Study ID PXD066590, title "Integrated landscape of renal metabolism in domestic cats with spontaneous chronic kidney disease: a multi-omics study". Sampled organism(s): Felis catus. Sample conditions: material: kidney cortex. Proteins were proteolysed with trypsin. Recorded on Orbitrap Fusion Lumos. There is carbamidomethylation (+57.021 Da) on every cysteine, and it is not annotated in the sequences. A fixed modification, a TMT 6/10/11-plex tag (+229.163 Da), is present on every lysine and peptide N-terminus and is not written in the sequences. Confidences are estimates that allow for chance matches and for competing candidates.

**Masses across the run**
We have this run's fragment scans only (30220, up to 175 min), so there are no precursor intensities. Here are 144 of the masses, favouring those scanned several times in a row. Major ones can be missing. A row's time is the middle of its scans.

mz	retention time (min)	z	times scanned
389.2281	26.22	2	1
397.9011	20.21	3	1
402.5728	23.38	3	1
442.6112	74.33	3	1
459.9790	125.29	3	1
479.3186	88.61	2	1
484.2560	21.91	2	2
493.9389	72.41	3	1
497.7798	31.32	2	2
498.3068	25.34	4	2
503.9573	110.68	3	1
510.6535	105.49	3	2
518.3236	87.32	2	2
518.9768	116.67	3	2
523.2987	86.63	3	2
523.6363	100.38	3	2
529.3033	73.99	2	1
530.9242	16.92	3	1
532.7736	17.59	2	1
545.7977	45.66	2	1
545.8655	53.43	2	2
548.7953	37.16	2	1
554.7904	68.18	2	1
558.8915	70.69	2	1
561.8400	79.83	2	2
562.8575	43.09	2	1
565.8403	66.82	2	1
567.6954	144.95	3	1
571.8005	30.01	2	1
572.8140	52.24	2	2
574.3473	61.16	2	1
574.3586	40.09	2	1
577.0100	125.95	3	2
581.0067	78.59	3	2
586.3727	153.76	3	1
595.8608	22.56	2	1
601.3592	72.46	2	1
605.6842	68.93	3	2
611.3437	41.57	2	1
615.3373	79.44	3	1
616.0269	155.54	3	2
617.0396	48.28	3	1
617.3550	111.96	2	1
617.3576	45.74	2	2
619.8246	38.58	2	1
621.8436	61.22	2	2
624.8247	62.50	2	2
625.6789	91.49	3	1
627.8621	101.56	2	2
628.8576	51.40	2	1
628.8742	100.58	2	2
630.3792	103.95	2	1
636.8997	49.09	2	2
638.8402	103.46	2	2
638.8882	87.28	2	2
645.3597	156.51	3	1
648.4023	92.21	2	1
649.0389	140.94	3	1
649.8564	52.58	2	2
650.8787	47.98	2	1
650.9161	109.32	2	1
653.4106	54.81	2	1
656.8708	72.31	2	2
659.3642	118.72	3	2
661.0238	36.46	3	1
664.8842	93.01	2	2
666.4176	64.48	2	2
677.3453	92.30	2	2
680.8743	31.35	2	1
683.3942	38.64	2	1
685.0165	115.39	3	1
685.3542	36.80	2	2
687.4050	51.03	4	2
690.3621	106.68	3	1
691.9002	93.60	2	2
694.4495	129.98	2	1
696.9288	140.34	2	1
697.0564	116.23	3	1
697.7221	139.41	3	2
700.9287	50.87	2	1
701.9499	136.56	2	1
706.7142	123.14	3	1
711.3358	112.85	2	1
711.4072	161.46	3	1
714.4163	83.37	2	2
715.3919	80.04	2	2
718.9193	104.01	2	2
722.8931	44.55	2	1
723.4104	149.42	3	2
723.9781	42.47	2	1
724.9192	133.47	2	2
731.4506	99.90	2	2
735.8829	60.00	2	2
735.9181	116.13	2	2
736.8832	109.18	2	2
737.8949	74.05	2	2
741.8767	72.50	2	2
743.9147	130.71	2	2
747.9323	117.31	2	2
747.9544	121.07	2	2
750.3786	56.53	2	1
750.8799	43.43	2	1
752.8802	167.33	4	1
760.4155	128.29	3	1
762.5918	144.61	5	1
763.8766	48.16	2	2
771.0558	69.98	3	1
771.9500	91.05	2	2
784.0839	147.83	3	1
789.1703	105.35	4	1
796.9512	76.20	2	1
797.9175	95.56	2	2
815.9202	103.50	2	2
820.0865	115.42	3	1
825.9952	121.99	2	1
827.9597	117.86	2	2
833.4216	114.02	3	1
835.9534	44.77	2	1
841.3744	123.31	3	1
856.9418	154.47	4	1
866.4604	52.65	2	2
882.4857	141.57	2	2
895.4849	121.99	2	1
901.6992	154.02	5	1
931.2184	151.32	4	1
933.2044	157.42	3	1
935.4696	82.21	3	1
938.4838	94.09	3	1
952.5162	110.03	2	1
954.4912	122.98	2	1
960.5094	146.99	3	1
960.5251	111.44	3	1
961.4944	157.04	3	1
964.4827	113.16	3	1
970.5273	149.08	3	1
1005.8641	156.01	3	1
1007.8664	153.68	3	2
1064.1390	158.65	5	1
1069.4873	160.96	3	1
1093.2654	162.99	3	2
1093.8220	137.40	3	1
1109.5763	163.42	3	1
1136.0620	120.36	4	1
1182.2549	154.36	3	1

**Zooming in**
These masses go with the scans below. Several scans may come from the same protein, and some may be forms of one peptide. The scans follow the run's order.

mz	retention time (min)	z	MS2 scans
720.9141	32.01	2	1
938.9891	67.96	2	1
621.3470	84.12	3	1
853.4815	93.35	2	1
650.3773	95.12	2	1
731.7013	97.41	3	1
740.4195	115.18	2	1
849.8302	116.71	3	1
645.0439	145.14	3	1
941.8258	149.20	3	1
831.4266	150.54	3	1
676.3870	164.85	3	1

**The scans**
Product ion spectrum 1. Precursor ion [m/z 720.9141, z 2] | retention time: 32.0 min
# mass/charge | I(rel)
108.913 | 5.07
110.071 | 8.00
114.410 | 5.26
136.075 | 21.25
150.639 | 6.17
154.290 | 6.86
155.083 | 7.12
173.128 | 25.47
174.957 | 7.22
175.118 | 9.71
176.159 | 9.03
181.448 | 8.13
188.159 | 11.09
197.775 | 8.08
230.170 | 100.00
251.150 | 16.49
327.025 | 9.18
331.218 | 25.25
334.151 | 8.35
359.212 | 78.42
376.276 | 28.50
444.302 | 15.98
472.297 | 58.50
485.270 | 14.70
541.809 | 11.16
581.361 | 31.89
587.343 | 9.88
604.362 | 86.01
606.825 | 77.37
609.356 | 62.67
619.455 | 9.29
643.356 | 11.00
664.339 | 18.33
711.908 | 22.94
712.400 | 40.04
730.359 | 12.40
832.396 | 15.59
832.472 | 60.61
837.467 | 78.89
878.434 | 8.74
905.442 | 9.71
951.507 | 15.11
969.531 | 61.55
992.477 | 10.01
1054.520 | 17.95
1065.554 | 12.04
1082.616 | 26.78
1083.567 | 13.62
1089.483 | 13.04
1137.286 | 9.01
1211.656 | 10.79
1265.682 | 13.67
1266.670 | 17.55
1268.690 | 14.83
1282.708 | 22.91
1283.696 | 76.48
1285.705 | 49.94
Putative peptide: ELHLDNNK (99%)
Protein: Biglycan (ATP2B3, A0ABI7VSF1)
Interpreted peaks:
m/z 110.071: imm H
m/z 230.170: tag ion
m/z 251.150: internal-LH
m/z 331.218: a_1
m/z 359.212: b_1
m/z 376.276: y_1
m/z 444.302: a_2
m/z 472.297: b_2
m/z 485.270: y_6 2+
m/z 541.809: y_7 2+
m/z 581.361: a_3
m/z 604.362: y_3
m/z 609.356: b_3
m/z 711.908: parent-H2O 2+
m/z 712.400: parent-NH3 2+
m/z 832.472: y_5
m/z 837.467: b_5
m/z 951.507: b_6
m/z 969.531: y_6
m/z 1065.554: b_7
m/z 1082.616: y_7

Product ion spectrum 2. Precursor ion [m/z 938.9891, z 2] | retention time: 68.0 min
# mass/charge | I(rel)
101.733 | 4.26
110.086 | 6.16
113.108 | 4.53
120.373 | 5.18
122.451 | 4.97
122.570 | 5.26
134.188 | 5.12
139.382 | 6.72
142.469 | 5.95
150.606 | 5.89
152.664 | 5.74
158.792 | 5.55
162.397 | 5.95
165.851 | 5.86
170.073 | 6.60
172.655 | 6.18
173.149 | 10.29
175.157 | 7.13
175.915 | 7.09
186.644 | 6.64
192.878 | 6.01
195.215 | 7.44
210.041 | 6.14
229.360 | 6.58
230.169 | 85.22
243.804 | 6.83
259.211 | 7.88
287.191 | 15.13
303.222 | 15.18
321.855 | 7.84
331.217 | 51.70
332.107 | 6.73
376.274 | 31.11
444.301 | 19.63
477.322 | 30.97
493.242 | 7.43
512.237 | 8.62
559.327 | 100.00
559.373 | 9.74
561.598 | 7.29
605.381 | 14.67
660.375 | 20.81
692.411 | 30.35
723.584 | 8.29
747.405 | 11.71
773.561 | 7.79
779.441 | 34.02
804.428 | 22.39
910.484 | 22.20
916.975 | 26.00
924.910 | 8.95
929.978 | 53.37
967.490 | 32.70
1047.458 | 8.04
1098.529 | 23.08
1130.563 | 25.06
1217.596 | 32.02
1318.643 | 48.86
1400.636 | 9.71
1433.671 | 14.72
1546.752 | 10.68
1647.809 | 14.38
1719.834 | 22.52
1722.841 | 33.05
Putative peptide: TLDTSGYMSSQTK (99%)
Protein: Carnitine palmitoyltransferase 1A (A0ABI8ASE5)
Interpreted peaks:
m/z 230.169: tag ion
m/z 303.222: a_1
m/z 331.217: b_1
m/z 376.274: y_1
m/z 444.301: b_2
m/z 477.322: y_2
m/z 559.327: b_3
m/z 605.381: y_3
m/z 660.375: b_4
m/z 692.411: y_4
m/z 747.405: b_5
m/z 779.441: y_5
m/z 804.428: b_6
m/z 910.484: y_6
m/z 929.978: parent-H2O 2+
m/z 967.490: b_7
m/z 1098.529: b_8
m/z 1130.563: y_8
m/z 1217.596: y_9
m/z 1318.643: y_10
m/z 1433.671: y_11
m/z 1546.752: y_12

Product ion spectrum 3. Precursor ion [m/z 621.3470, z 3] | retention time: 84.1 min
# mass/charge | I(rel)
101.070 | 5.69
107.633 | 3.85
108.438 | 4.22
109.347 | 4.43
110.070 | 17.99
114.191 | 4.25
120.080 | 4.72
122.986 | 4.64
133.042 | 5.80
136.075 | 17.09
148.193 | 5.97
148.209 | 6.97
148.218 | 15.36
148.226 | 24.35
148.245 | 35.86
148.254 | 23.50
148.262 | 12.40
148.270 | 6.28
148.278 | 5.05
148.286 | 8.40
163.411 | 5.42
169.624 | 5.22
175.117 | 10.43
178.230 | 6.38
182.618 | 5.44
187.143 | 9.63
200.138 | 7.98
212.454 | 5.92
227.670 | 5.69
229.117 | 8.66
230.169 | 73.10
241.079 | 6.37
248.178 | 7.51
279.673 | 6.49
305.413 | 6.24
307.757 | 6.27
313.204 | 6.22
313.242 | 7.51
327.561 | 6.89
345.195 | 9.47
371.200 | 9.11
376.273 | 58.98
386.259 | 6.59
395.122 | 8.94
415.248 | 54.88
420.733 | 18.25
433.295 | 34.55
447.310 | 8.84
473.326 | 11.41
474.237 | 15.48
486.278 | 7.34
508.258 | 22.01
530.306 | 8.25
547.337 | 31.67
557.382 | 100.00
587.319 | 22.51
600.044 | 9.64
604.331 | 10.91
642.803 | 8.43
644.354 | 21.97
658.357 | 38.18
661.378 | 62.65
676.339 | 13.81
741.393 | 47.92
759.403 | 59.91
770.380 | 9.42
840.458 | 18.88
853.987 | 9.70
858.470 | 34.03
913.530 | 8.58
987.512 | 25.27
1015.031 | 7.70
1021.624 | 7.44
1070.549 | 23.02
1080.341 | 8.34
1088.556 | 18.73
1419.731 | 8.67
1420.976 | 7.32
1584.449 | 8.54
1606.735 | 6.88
Putative peptide: DEIATVETINNGK (99%)
Protein: Aldehyde dehydrogenase domain-containing protein (ALDH9A1, A0ABI7W1M2)
Interpreted peaks:
m/z 229.117: internal-VE
m/z 230.169: tag ion
m/z 345.195: b_1
m/z 376.273: y_1
m/z 433.295: y_2
m/z 474.237: b_2
m/z 530.306: y_3-NH3
m/z 547.337: y_3
m/z 587.319: b_3
m/z 644.354: y_4-NH3
m/z 658.357: b_4
m/z 661.378: y_4
m/z 741.393: b_5-H2O
m/z 759.403: b_5
m/z 840.458: b_6-H2O
m/z 858.470: b_6
m/z 987.512: b_7
m/z 1070.549: b_8-H2O
m/z 1088.556: b_8

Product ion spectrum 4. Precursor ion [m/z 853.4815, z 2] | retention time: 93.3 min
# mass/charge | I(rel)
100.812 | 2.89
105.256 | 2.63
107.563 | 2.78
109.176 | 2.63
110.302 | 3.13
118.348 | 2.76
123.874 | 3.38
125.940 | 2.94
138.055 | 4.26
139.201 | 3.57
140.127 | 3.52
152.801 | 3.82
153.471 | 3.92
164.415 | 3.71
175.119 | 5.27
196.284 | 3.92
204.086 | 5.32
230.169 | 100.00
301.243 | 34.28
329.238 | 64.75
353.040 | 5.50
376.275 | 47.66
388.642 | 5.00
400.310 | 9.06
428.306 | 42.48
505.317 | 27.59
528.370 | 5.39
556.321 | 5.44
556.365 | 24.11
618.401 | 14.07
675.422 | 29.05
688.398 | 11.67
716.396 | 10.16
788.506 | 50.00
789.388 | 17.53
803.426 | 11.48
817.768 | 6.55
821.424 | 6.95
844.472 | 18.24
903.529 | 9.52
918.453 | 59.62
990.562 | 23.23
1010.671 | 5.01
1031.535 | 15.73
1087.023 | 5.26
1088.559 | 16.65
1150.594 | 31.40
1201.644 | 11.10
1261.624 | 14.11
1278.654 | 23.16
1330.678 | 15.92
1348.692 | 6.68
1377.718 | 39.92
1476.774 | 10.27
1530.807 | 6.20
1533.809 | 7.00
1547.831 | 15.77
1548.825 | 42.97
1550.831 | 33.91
Putative peptide: VVQCSDLGLEK (99%)
Protein: Decorin (DCN, A0ABI7XAI6)
Interpreted peaks:
m/z 230.169: tag ion
m/z 301.243: a_1
m/z 329.238: b_1
m/z 376.275: y_1
m/z 400.310: a_2
m/z 428.306: b_2
m/z 505.317: y_2
m/z 528.370: a_3
m/z 556.365: b_3
m/z 618.401: y_3
m/z 675.422: y_4
m/z 688.398: a_4
m/z 716.396: b_4
m/z 788.506: y_5
m/z 803.426: b_5
m/z 844.472: parent-H2O 2+
m/z 903.529: y_6
m/z 918.453: b_6
m/z 990.562: y_7
m/z 1031.535: b_7
m/z 1088.559: b_8
m/z 1150.594: y_8
m/z 1201.644: b_9
m/z 1261.624: y_9-NH3
m/z 1278.654: y_9
m/z 1330.678: b_10
m/z 1377.718: y_10

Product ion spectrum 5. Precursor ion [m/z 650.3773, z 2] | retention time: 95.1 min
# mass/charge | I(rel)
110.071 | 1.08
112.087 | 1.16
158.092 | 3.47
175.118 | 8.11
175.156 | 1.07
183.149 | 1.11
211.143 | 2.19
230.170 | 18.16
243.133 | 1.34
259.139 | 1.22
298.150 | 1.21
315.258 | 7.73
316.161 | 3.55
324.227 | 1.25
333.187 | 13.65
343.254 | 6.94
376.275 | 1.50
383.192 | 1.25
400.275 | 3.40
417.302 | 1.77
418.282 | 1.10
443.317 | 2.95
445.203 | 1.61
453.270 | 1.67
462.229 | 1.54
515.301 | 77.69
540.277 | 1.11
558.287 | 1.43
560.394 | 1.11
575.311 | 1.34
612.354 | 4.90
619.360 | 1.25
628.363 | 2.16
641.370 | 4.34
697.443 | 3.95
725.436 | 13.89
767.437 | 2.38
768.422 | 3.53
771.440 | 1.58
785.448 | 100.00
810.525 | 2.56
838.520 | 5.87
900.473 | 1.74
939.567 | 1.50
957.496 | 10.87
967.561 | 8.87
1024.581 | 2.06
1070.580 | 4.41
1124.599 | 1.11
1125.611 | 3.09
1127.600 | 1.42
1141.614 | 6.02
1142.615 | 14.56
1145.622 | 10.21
Putative peptide: IGDPLLEGTR (99%)
Protein: Aldehyde dehydrogenase domain-containing protein (ALDH9A1, A0ABI7W1M2)
Interpreted peaks:
m/z 112.087: imm R-NH3
m/z 158.092: y_1-NH3
m/z 175.118: y_1
m/z 183.149: internal-PL-CO
m/z 211.143: internal-PL
m/z 230.170: tag ion
m/z 243.133: internal-LE
m/z 259.139: y_2-NH3
m/z 315.258: a_1
m/z 316.161: y_3-NH3
m/z 324.227: internal-PLL
m/z 333.187: y_3
m/z 343.254: b_1
m/z 383.192: internal-GDPL
m/z 400.275: b_2
m/z 445.203: y_4-NH3
m/z 453.270: internal-PLLE
m/z 462.229: y_4
m/z 515.301: b_3
m/z 558.287: y_5-NH3
m/z 575.311: y_5
m/z 612.354: b_4
m/z 641.370: parent-H2O 2+
m/z 697.443: a_5
m/z 725.436: b_5
m/z 767.437: y_7-H2O
m/z 768.422: y_7-NH3
m/z 785.448: y_7
m/z 810.525: a_6
m/z 838.520: b_6
m/z 900.473: y_8
m/z 939.567: a_7
m/z 957.496: y_9
m/z 967.561: b_7
m/z 1024.581: b_8

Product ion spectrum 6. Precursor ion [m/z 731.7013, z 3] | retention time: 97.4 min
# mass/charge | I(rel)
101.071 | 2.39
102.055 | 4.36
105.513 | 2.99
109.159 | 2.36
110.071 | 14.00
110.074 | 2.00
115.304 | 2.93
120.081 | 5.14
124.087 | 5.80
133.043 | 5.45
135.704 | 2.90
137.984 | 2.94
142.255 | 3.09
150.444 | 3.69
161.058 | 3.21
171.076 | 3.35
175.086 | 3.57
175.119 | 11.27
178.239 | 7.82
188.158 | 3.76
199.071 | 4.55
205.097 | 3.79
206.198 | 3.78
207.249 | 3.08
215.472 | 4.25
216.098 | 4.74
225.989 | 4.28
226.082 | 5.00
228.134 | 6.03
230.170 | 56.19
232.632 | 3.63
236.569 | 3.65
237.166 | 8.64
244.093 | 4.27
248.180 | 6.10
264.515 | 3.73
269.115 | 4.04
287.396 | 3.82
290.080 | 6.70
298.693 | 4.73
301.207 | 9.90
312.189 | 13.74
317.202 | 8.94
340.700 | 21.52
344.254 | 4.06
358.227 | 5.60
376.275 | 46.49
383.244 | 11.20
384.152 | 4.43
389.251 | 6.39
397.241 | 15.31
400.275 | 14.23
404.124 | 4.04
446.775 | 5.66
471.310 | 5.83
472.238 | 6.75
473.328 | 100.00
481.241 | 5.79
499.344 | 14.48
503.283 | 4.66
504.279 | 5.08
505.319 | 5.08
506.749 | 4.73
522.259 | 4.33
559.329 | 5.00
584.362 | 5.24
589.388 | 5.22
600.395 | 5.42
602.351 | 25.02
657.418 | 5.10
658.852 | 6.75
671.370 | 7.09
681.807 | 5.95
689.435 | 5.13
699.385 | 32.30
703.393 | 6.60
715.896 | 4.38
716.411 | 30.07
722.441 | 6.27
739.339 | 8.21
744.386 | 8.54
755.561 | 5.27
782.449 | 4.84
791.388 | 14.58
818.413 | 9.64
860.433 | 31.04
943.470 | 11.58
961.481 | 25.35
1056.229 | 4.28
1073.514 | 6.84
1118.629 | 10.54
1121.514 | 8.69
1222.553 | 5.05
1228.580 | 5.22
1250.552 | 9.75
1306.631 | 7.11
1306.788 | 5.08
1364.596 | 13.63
Putative peptide: SWVEETCENINEPK (99%)
Protein: SMB domain-containing protein (ENPP1, A0ABI7XJ54)
Interpreted peaks:
m/z 102.055: imm E
m/z 133.043: imm C(cam)
m/z 230.170: tag ion
m/z 237.166: y_2 2+
m/z 317.202: b_1
m/z 376.275: y_1
m/z 404.124: internal-CEN
m/z 473.328: y_2
m/z 503.283: b_2
m/z 584.362: y_3-H2O
m/z 602.351: b_3
m/z 699.385: y_4-NH3
m/z 716.411: y_4
m/z 860.433: b_5
m/z 943.470: b_6-H2O
m/z 961.481: b_6
m/z 1121.514: b_7
m/z 1222.553: a_8
m/z 1250.552: b_8
m/z 1364.596: b_9

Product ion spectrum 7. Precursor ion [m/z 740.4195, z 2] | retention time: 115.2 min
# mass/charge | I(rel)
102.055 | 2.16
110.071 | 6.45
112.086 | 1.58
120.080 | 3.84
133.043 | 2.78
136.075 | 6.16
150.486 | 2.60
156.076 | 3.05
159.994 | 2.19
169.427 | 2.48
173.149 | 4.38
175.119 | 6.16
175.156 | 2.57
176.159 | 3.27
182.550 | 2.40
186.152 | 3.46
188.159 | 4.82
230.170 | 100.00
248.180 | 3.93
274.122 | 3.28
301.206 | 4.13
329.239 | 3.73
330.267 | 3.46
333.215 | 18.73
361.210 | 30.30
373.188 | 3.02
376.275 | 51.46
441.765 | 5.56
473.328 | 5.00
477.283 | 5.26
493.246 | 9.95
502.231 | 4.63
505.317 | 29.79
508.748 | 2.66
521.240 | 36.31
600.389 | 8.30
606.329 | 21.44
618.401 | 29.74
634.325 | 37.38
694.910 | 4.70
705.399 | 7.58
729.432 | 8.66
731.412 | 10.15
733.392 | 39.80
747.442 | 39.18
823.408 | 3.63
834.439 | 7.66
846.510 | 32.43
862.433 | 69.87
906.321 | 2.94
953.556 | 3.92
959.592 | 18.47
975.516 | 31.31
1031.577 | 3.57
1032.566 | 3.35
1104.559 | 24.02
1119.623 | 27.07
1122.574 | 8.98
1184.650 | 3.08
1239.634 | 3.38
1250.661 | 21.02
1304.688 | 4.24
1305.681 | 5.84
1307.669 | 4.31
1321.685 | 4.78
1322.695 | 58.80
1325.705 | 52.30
Putative peptide: no peptide assigned

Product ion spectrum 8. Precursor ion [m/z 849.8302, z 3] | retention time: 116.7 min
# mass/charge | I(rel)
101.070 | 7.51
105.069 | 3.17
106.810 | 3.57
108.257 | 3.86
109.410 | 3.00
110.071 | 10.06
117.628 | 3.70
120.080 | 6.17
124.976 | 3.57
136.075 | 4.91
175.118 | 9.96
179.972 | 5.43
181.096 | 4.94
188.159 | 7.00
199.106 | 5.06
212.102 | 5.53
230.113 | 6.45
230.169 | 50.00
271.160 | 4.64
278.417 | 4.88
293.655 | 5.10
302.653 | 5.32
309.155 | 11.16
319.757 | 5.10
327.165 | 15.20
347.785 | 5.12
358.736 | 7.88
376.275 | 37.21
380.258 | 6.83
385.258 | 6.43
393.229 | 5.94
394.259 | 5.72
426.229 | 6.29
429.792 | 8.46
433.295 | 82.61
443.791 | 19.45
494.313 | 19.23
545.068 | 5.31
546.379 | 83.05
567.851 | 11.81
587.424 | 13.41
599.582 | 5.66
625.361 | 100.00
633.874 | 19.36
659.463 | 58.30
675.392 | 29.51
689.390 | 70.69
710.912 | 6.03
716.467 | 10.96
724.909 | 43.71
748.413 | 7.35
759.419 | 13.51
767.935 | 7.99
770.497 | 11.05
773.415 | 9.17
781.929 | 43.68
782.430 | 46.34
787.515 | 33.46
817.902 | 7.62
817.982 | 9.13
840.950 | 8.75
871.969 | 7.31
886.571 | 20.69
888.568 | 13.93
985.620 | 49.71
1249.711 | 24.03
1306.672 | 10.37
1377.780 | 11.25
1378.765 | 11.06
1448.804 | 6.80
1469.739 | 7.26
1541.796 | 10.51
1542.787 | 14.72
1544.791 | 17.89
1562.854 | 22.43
Putative peptide: KEAVTFDQANPTQILGK (99%)
Protein: Phospholipase A2 activating protein (PLAA, A0ABI7YV21)
Interpreted peaks:
m/z 101.070: imm Q
m/z 120.080: imm F
m/z 181.096: internal-PT-H2O
m/z 199.106: internal-PT
m/z 212.102: internal-NP
m/z 230.113: internal-TQ
m/z 230.169: tag ion
m/z 309.155: internal-PTQ-H2O
m/z 327.165: internal-PTQ
m/z 358.736: b_2 2+
m/z 376.275: y_1
m/z 394.259: b_3 2+
m/z 433.295: y_2
m/z 443.791: b_4 2+
m/z 494.313: b_5 2+
m/z 546.379: y_3
m/z 567.851: b_6 2+
m/z 587.424: b_1
m/z 625.361: b_7 2+
m/z 659.463: y_4
m/z 689.390: b_8 2+
m/z 716.467: b_2
m/z 724.909: b_9 2+
m/z 770.497: y_5-NH3
m/z 773.415: b_10-NH3 2+
m/z 781.929: b_10 2+
m/z 782.430: b_10 2+ isotope
m/z 871.969: b_12-H2O 2+
m/z 886.571: b_4
m/z 888.568: y_6
m/z 985.620: y_7
m/z 1249.711: b_7
m/z 1377.780: b_8
m/z 1448.804: b_9
m/z 1562.854: b_10

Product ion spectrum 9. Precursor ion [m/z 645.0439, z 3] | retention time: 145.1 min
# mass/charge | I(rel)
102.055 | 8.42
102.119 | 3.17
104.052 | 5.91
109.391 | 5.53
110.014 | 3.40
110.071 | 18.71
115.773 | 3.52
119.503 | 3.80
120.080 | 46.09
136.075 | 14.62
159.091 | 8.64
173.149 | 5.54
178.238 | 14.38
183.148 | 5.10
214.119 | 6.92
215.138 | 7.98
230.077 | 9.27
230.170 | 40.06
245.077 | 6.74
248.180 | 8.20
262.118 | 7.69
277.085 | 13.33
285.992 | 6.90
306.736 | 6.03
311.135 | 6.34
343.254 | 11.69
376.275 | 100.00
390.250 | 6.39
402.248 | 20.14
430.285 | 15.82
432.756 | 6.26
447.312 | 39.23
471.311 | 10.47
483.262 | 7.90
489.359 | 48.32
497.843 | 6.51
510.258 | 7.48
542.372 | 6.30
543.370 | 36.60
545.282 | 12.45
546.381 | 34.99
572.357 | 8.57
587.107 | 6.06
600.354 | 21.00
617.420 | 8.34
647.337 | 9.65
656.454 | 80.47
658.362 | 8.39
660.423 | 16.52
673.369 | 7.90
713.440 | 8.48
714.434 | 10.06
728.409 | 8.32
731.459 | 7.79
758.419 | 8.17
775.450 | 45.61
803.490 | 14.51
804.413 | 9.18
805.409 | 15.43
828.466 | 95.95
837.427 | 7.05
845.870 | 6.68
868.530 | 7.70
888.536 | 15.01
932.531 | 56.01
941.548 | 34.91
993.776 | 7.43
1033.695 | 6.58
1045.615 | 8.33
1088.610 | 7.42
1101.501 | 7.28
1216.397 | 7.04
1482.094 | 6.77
Putative peptide: LQEIDIFNNQLK (99%)
Protein: Intersectin 1 (ITSN1, A0ABI7YSG7)
Interpreted peaks:
m/z 102.055: imm E
m/z 120.080: imm F
m/z 230.170: tag ion
m/z 343.254: b_1
m/z 376.275: y_1
m/z 471.311: b_2
m/z 489.359: y_2
m/z 572.357: a_3
m/z 600.354: b_3
m/z 617.420: y_3
m/z 713.440: b_4
m/z 714.434: y_4-NH3
m/z 731.459: y_4
m/z 828.466: b_5
m/z 941.548: b_6
m/z 1088.610: b_7

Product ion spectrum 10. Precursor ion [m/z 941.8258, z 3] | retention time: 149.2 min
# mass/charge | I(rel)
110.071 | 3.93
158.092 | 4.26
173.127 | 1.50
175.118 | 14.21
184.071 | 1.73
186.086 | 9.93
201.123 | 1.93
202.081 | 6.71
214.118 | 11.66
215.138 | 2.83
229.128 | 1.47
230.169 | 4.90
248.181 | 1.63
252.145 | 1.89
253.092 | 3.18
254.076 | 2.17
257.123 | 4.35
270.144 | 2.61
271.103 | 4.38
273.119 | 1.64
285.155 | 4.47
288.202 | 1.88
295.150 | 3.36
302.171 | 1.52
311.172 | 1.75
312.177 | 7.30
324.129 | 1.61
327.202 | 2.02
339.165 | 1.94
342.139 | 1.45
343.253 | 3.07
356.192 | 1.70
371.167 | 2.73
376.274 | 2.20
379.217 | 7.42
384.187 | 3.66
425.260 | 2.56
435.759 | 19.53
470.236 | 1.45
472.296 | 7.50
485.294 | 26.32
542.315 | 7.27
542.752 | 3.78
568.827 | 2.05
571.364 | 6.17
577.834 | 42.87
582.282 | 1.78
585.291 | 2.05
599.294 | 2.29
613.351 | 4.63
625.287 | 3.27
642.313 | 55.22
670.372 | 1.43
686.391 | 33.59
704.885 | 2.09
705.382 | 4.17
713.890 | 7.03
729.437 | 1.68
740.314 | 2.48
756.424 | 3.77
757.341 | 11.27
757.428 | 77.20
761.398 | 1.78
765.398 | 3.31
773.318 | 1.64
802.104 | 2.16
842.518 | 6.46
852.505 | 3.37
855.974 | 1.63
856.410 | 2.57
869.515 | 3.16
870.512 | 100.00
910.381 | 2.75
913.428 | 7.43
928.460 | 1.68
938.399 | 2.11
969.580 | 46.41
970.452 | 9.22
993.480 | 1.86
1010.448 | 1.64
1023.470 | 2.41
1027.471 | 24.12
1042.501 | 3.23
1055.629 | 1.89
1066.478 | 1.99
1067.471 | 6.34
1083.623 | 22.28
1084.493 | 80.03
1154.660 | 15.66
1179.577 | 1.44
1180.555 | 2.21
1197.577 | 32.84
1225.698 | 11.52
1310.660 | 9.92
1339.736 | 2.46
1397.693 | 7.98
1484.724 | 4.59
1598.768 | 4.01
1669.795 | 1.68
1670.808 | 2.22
Putative peptide: LEVDAIVNAANSSLLGGGGVDGCIHR (99%)
Protein: Macro domain-containing protein (MACROD1, A0ABI8AKX7)
Interpreted peaks:
m/z 110.071: imm H
m/z 158.092: y_1-NH3
m/z 173.127: internal-SL-CO
m/z 175.118: y_1
m/z 184.071: internal-NS-H2O
m/z 186.086: internal-NA
m/z 201.123: internal-SL
m/z 202.081: internal-NS
m/z 214.118: internal-VN
m/z 230.169: tag ion
m/z 257.123: internal-NAA
m/z 273.119: internal-ANS
m/z 285.155: internal-VNA
m/z 295.150: y_2-NH3
m/z 312.177: y_2
m/z 327.202: internal-IVN
m/z 343.253: b_1
m/z 356.192: internal-VNAA
m/z 371.167: internal-NAAN
m/z 425.260: y_3
m/z 472.296: b_2
m/z 542.752: y_11 2+
m/z 571.364: b_3
m/z 585.291: y_4
m/z 599.294: y_12 2+
m/z 625.287: y_5-NH3
m/z 642.313: y_5
m/z 686.391: b_4
m/z 729.437: a_5
m/z 740.314: y_6-NH3
m/z 757.341: y_6
m/z 757.428: b_5
m/z 842.518: a_6
m/z 852.505: b_6-H2O
m/z 856.410: y_7
m/z 870.512: b_6
m/z 913.428: y_8
m/z 969.580: b_7
m/z 970.452: y_9
m/z 1010.448: y_10-NH3
m/z 1027.471: y_10
m/z 1055.629: a_8
m/z 1066.478: y_11-H2O
m/z 1067.471: y_11-NH3
m/z 1083.623: b_8
m/z 1084.493: y_11
m/z 1154.660: b_9
m/z 1179.577: y_12-H2O
m/z 1180.555: y_12-NH3
m/z 1197.577: y_12
m/z 1225.698: b_10
m/z 1310.660: y_13
m/z 1339.736: b_11
m/z 1397.693: y_14
m/z 1484.724: y_15
m/z 1598.768: y_16
m/z 1669.795: y_17
m/z 1670.808: y_17 isotope

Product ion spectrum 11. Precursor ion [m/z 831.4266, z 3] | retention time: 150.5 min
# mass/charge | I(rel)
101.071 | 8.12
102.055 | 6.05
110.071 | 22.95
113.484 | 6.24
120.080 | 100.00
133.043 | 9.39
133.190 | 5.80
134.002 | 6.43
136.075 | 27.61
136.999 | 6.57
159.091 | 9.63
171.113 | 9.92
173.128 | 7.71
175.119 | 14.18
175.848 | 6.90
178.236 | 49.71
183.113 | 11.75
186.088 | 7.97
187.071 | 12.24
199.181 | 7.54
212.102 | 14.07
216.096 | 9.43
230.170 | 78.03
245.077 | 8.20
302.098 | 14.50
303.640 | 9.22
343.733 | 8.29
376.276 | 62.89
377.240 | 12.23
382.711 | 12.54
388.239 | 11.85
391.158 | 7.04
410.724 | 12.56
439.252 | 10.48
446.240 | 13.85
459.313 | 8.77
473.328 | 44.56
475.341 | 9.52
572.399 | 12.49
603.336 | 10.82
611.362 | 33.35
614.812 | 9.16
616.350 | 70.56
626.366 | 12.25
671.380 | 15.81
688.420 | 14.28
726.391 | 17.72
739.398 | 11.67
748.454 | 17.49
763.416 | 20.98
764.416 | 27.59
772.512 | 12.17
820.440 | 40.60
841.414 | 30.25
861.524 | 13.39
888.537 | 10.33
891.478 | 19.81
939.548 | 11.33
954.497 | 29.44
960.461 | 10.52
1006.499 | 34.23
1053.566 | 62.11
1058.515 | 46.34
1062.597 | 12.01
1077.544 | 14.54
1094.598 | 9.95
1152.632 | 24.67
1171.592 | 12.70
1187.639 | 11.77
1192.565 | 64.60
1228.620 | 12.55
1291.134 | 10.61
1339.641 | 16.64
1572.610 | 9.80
Putative peptide: GTLDFGADADFVVLDDSLHVR picked at isotope +1 (99%)
Protein: N-acetylglucosamine-6-phosphate deacetylase (GTPBP3, A0ABI7WKQ7)
Interpreted peaks:
m/z 110.071: imm H
m/z 120.080: imm F
m/z 175.119: y_1
m/z 187.071: internal-AD
m/z 230.170: tag ion
m/z 302.098: internal-DAD
m/z 388.239: b_2
m/z 391.158: internal-DFGA
m/z 473.328: a_3
m/z 611.362: y_5
m/z 616.350: b_4
m/z 726.391: y_6
m/z 763.416: b_5
m/z 764.416: b_5 isotope
m/z 820.440: b_6
m/z 841.414: y_7
m/z 891.478: b_7
m/z 954.497: y_8
m/z 1006.499: b_8
m/z 1053.566: y_9
m/z 1077.544: b_9
m/z 1152.632: y_10
m/z 1192.565: b_10
m/z 1339.641: b_11

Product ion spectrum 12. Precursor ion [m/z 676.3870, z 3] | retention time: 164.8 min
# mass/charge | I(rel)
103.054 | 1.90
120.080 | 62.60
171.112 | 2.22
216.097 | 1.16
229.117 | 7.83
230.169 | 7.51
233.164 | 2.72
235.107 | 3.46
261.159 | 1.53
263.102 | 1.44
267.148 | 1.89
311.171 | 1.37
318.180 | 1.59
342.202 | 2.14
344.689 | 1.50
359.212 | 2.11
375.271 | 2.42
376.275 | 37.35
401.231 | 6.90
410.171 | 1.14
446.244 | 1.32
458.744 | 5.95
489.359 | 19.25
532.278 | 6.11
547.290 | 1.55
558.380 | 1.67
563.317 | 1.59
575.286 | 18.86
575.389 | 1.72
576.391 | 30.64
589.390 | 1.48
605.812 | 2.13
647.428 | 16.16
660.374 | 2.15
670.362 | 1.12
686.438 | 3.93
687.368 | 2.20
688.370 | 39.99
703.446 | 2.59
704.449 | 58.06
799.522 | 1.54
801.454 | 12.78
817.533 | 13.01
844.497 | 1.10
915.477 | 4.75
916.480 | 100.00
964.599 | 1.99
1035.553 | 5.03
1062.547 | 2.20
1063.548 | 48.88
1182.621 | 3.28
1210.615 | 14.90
Putative peptide: ESEIIDFFLGASLK (99%)
Protein: Small ribosomal subunit protein uS5 (RPS2, A0ABI7WAC1)
Interpreted peaks:
m/z 120.080: imm F
m/z 171.112: internal-LG
m/z 216.097: internal-GAS
m/z 229.117: internal-ID
m/z 230.169: tag ion
m/z 233.164: internal-FL-CO
m/z 235.107: internal-DF-CO
m/z 261.159: internal-FL
m/z 263.102: internal-DF
m/z 318.180: internal-FLG
m/z 342.202: internal-IID
m/z 359.212: b_1
m/z 376.275: y_1
m/z 410.171: internal-DFF
m/z 446.244: b_2
m/z 489.359: y_2
m/z 547.290: a_3
m/z 558.380: y_3-H2O
m/z 575.286: b_3
m/z 576.391: y_3
m/z 647.428: y_4
m/z 660.374: a_4
m/z 670.362: b_4-H2O
m/z 686.438: y_5-H2O
m/z 688.370: b_4
m/z 704.449: y_5
m/z 799.522: y_6-H2O
m/z 801.454: b_5
m/z 817.533: y_6
m/z 916.480: b_6
m/z 964.599: y_7
m/z 1035.553: a_7
m/z 1063.548: b_7
m/z 1182.621: a_8
m/z 1210.615: b_8

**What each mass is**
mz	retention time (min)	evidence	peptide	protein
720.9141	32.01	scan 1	ELHLDNNK	ATP2B3
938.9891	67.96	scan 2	TLDTSGYMSSQTK	Carnitine palmitoyltransferase 1A (A0ABI8ASE5)
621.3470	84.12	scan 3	DEIATVETINNGK	ALDH9A1
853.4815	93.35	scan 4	VVQCSDLGLEK	DCN
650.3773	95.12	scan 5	IGDPLLEGTR	ALDH9A1
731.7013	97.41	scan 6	SWVEETCENINEPK	ENPP1
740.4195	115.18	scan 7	unassigned	-
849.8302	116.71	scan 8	KEAVTFDQANPTQILGK	PLAA
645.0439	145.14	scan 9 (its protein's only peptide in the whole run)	LQEIDIFNNQLK	ITSN1 (rests on one peptide)
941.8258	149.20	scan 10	LEVDAIVNAANSSLLGGGGVDGCIHR	MACROD1
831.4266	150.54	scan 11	GTLDFGADADFVVLDDSLHVR picked at isotope +1	GTPBP3
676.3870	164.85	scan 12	ESEIIDFFLGASLK	RPS2

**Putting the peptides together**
- Scans 3 and 5: 2 peptides of Aldehyde dehydrogenase domain-containing protein (ALDH9A1, A0ABI7W1M2). These scans cover residues 113-125 and 341-350 of its 518 residues.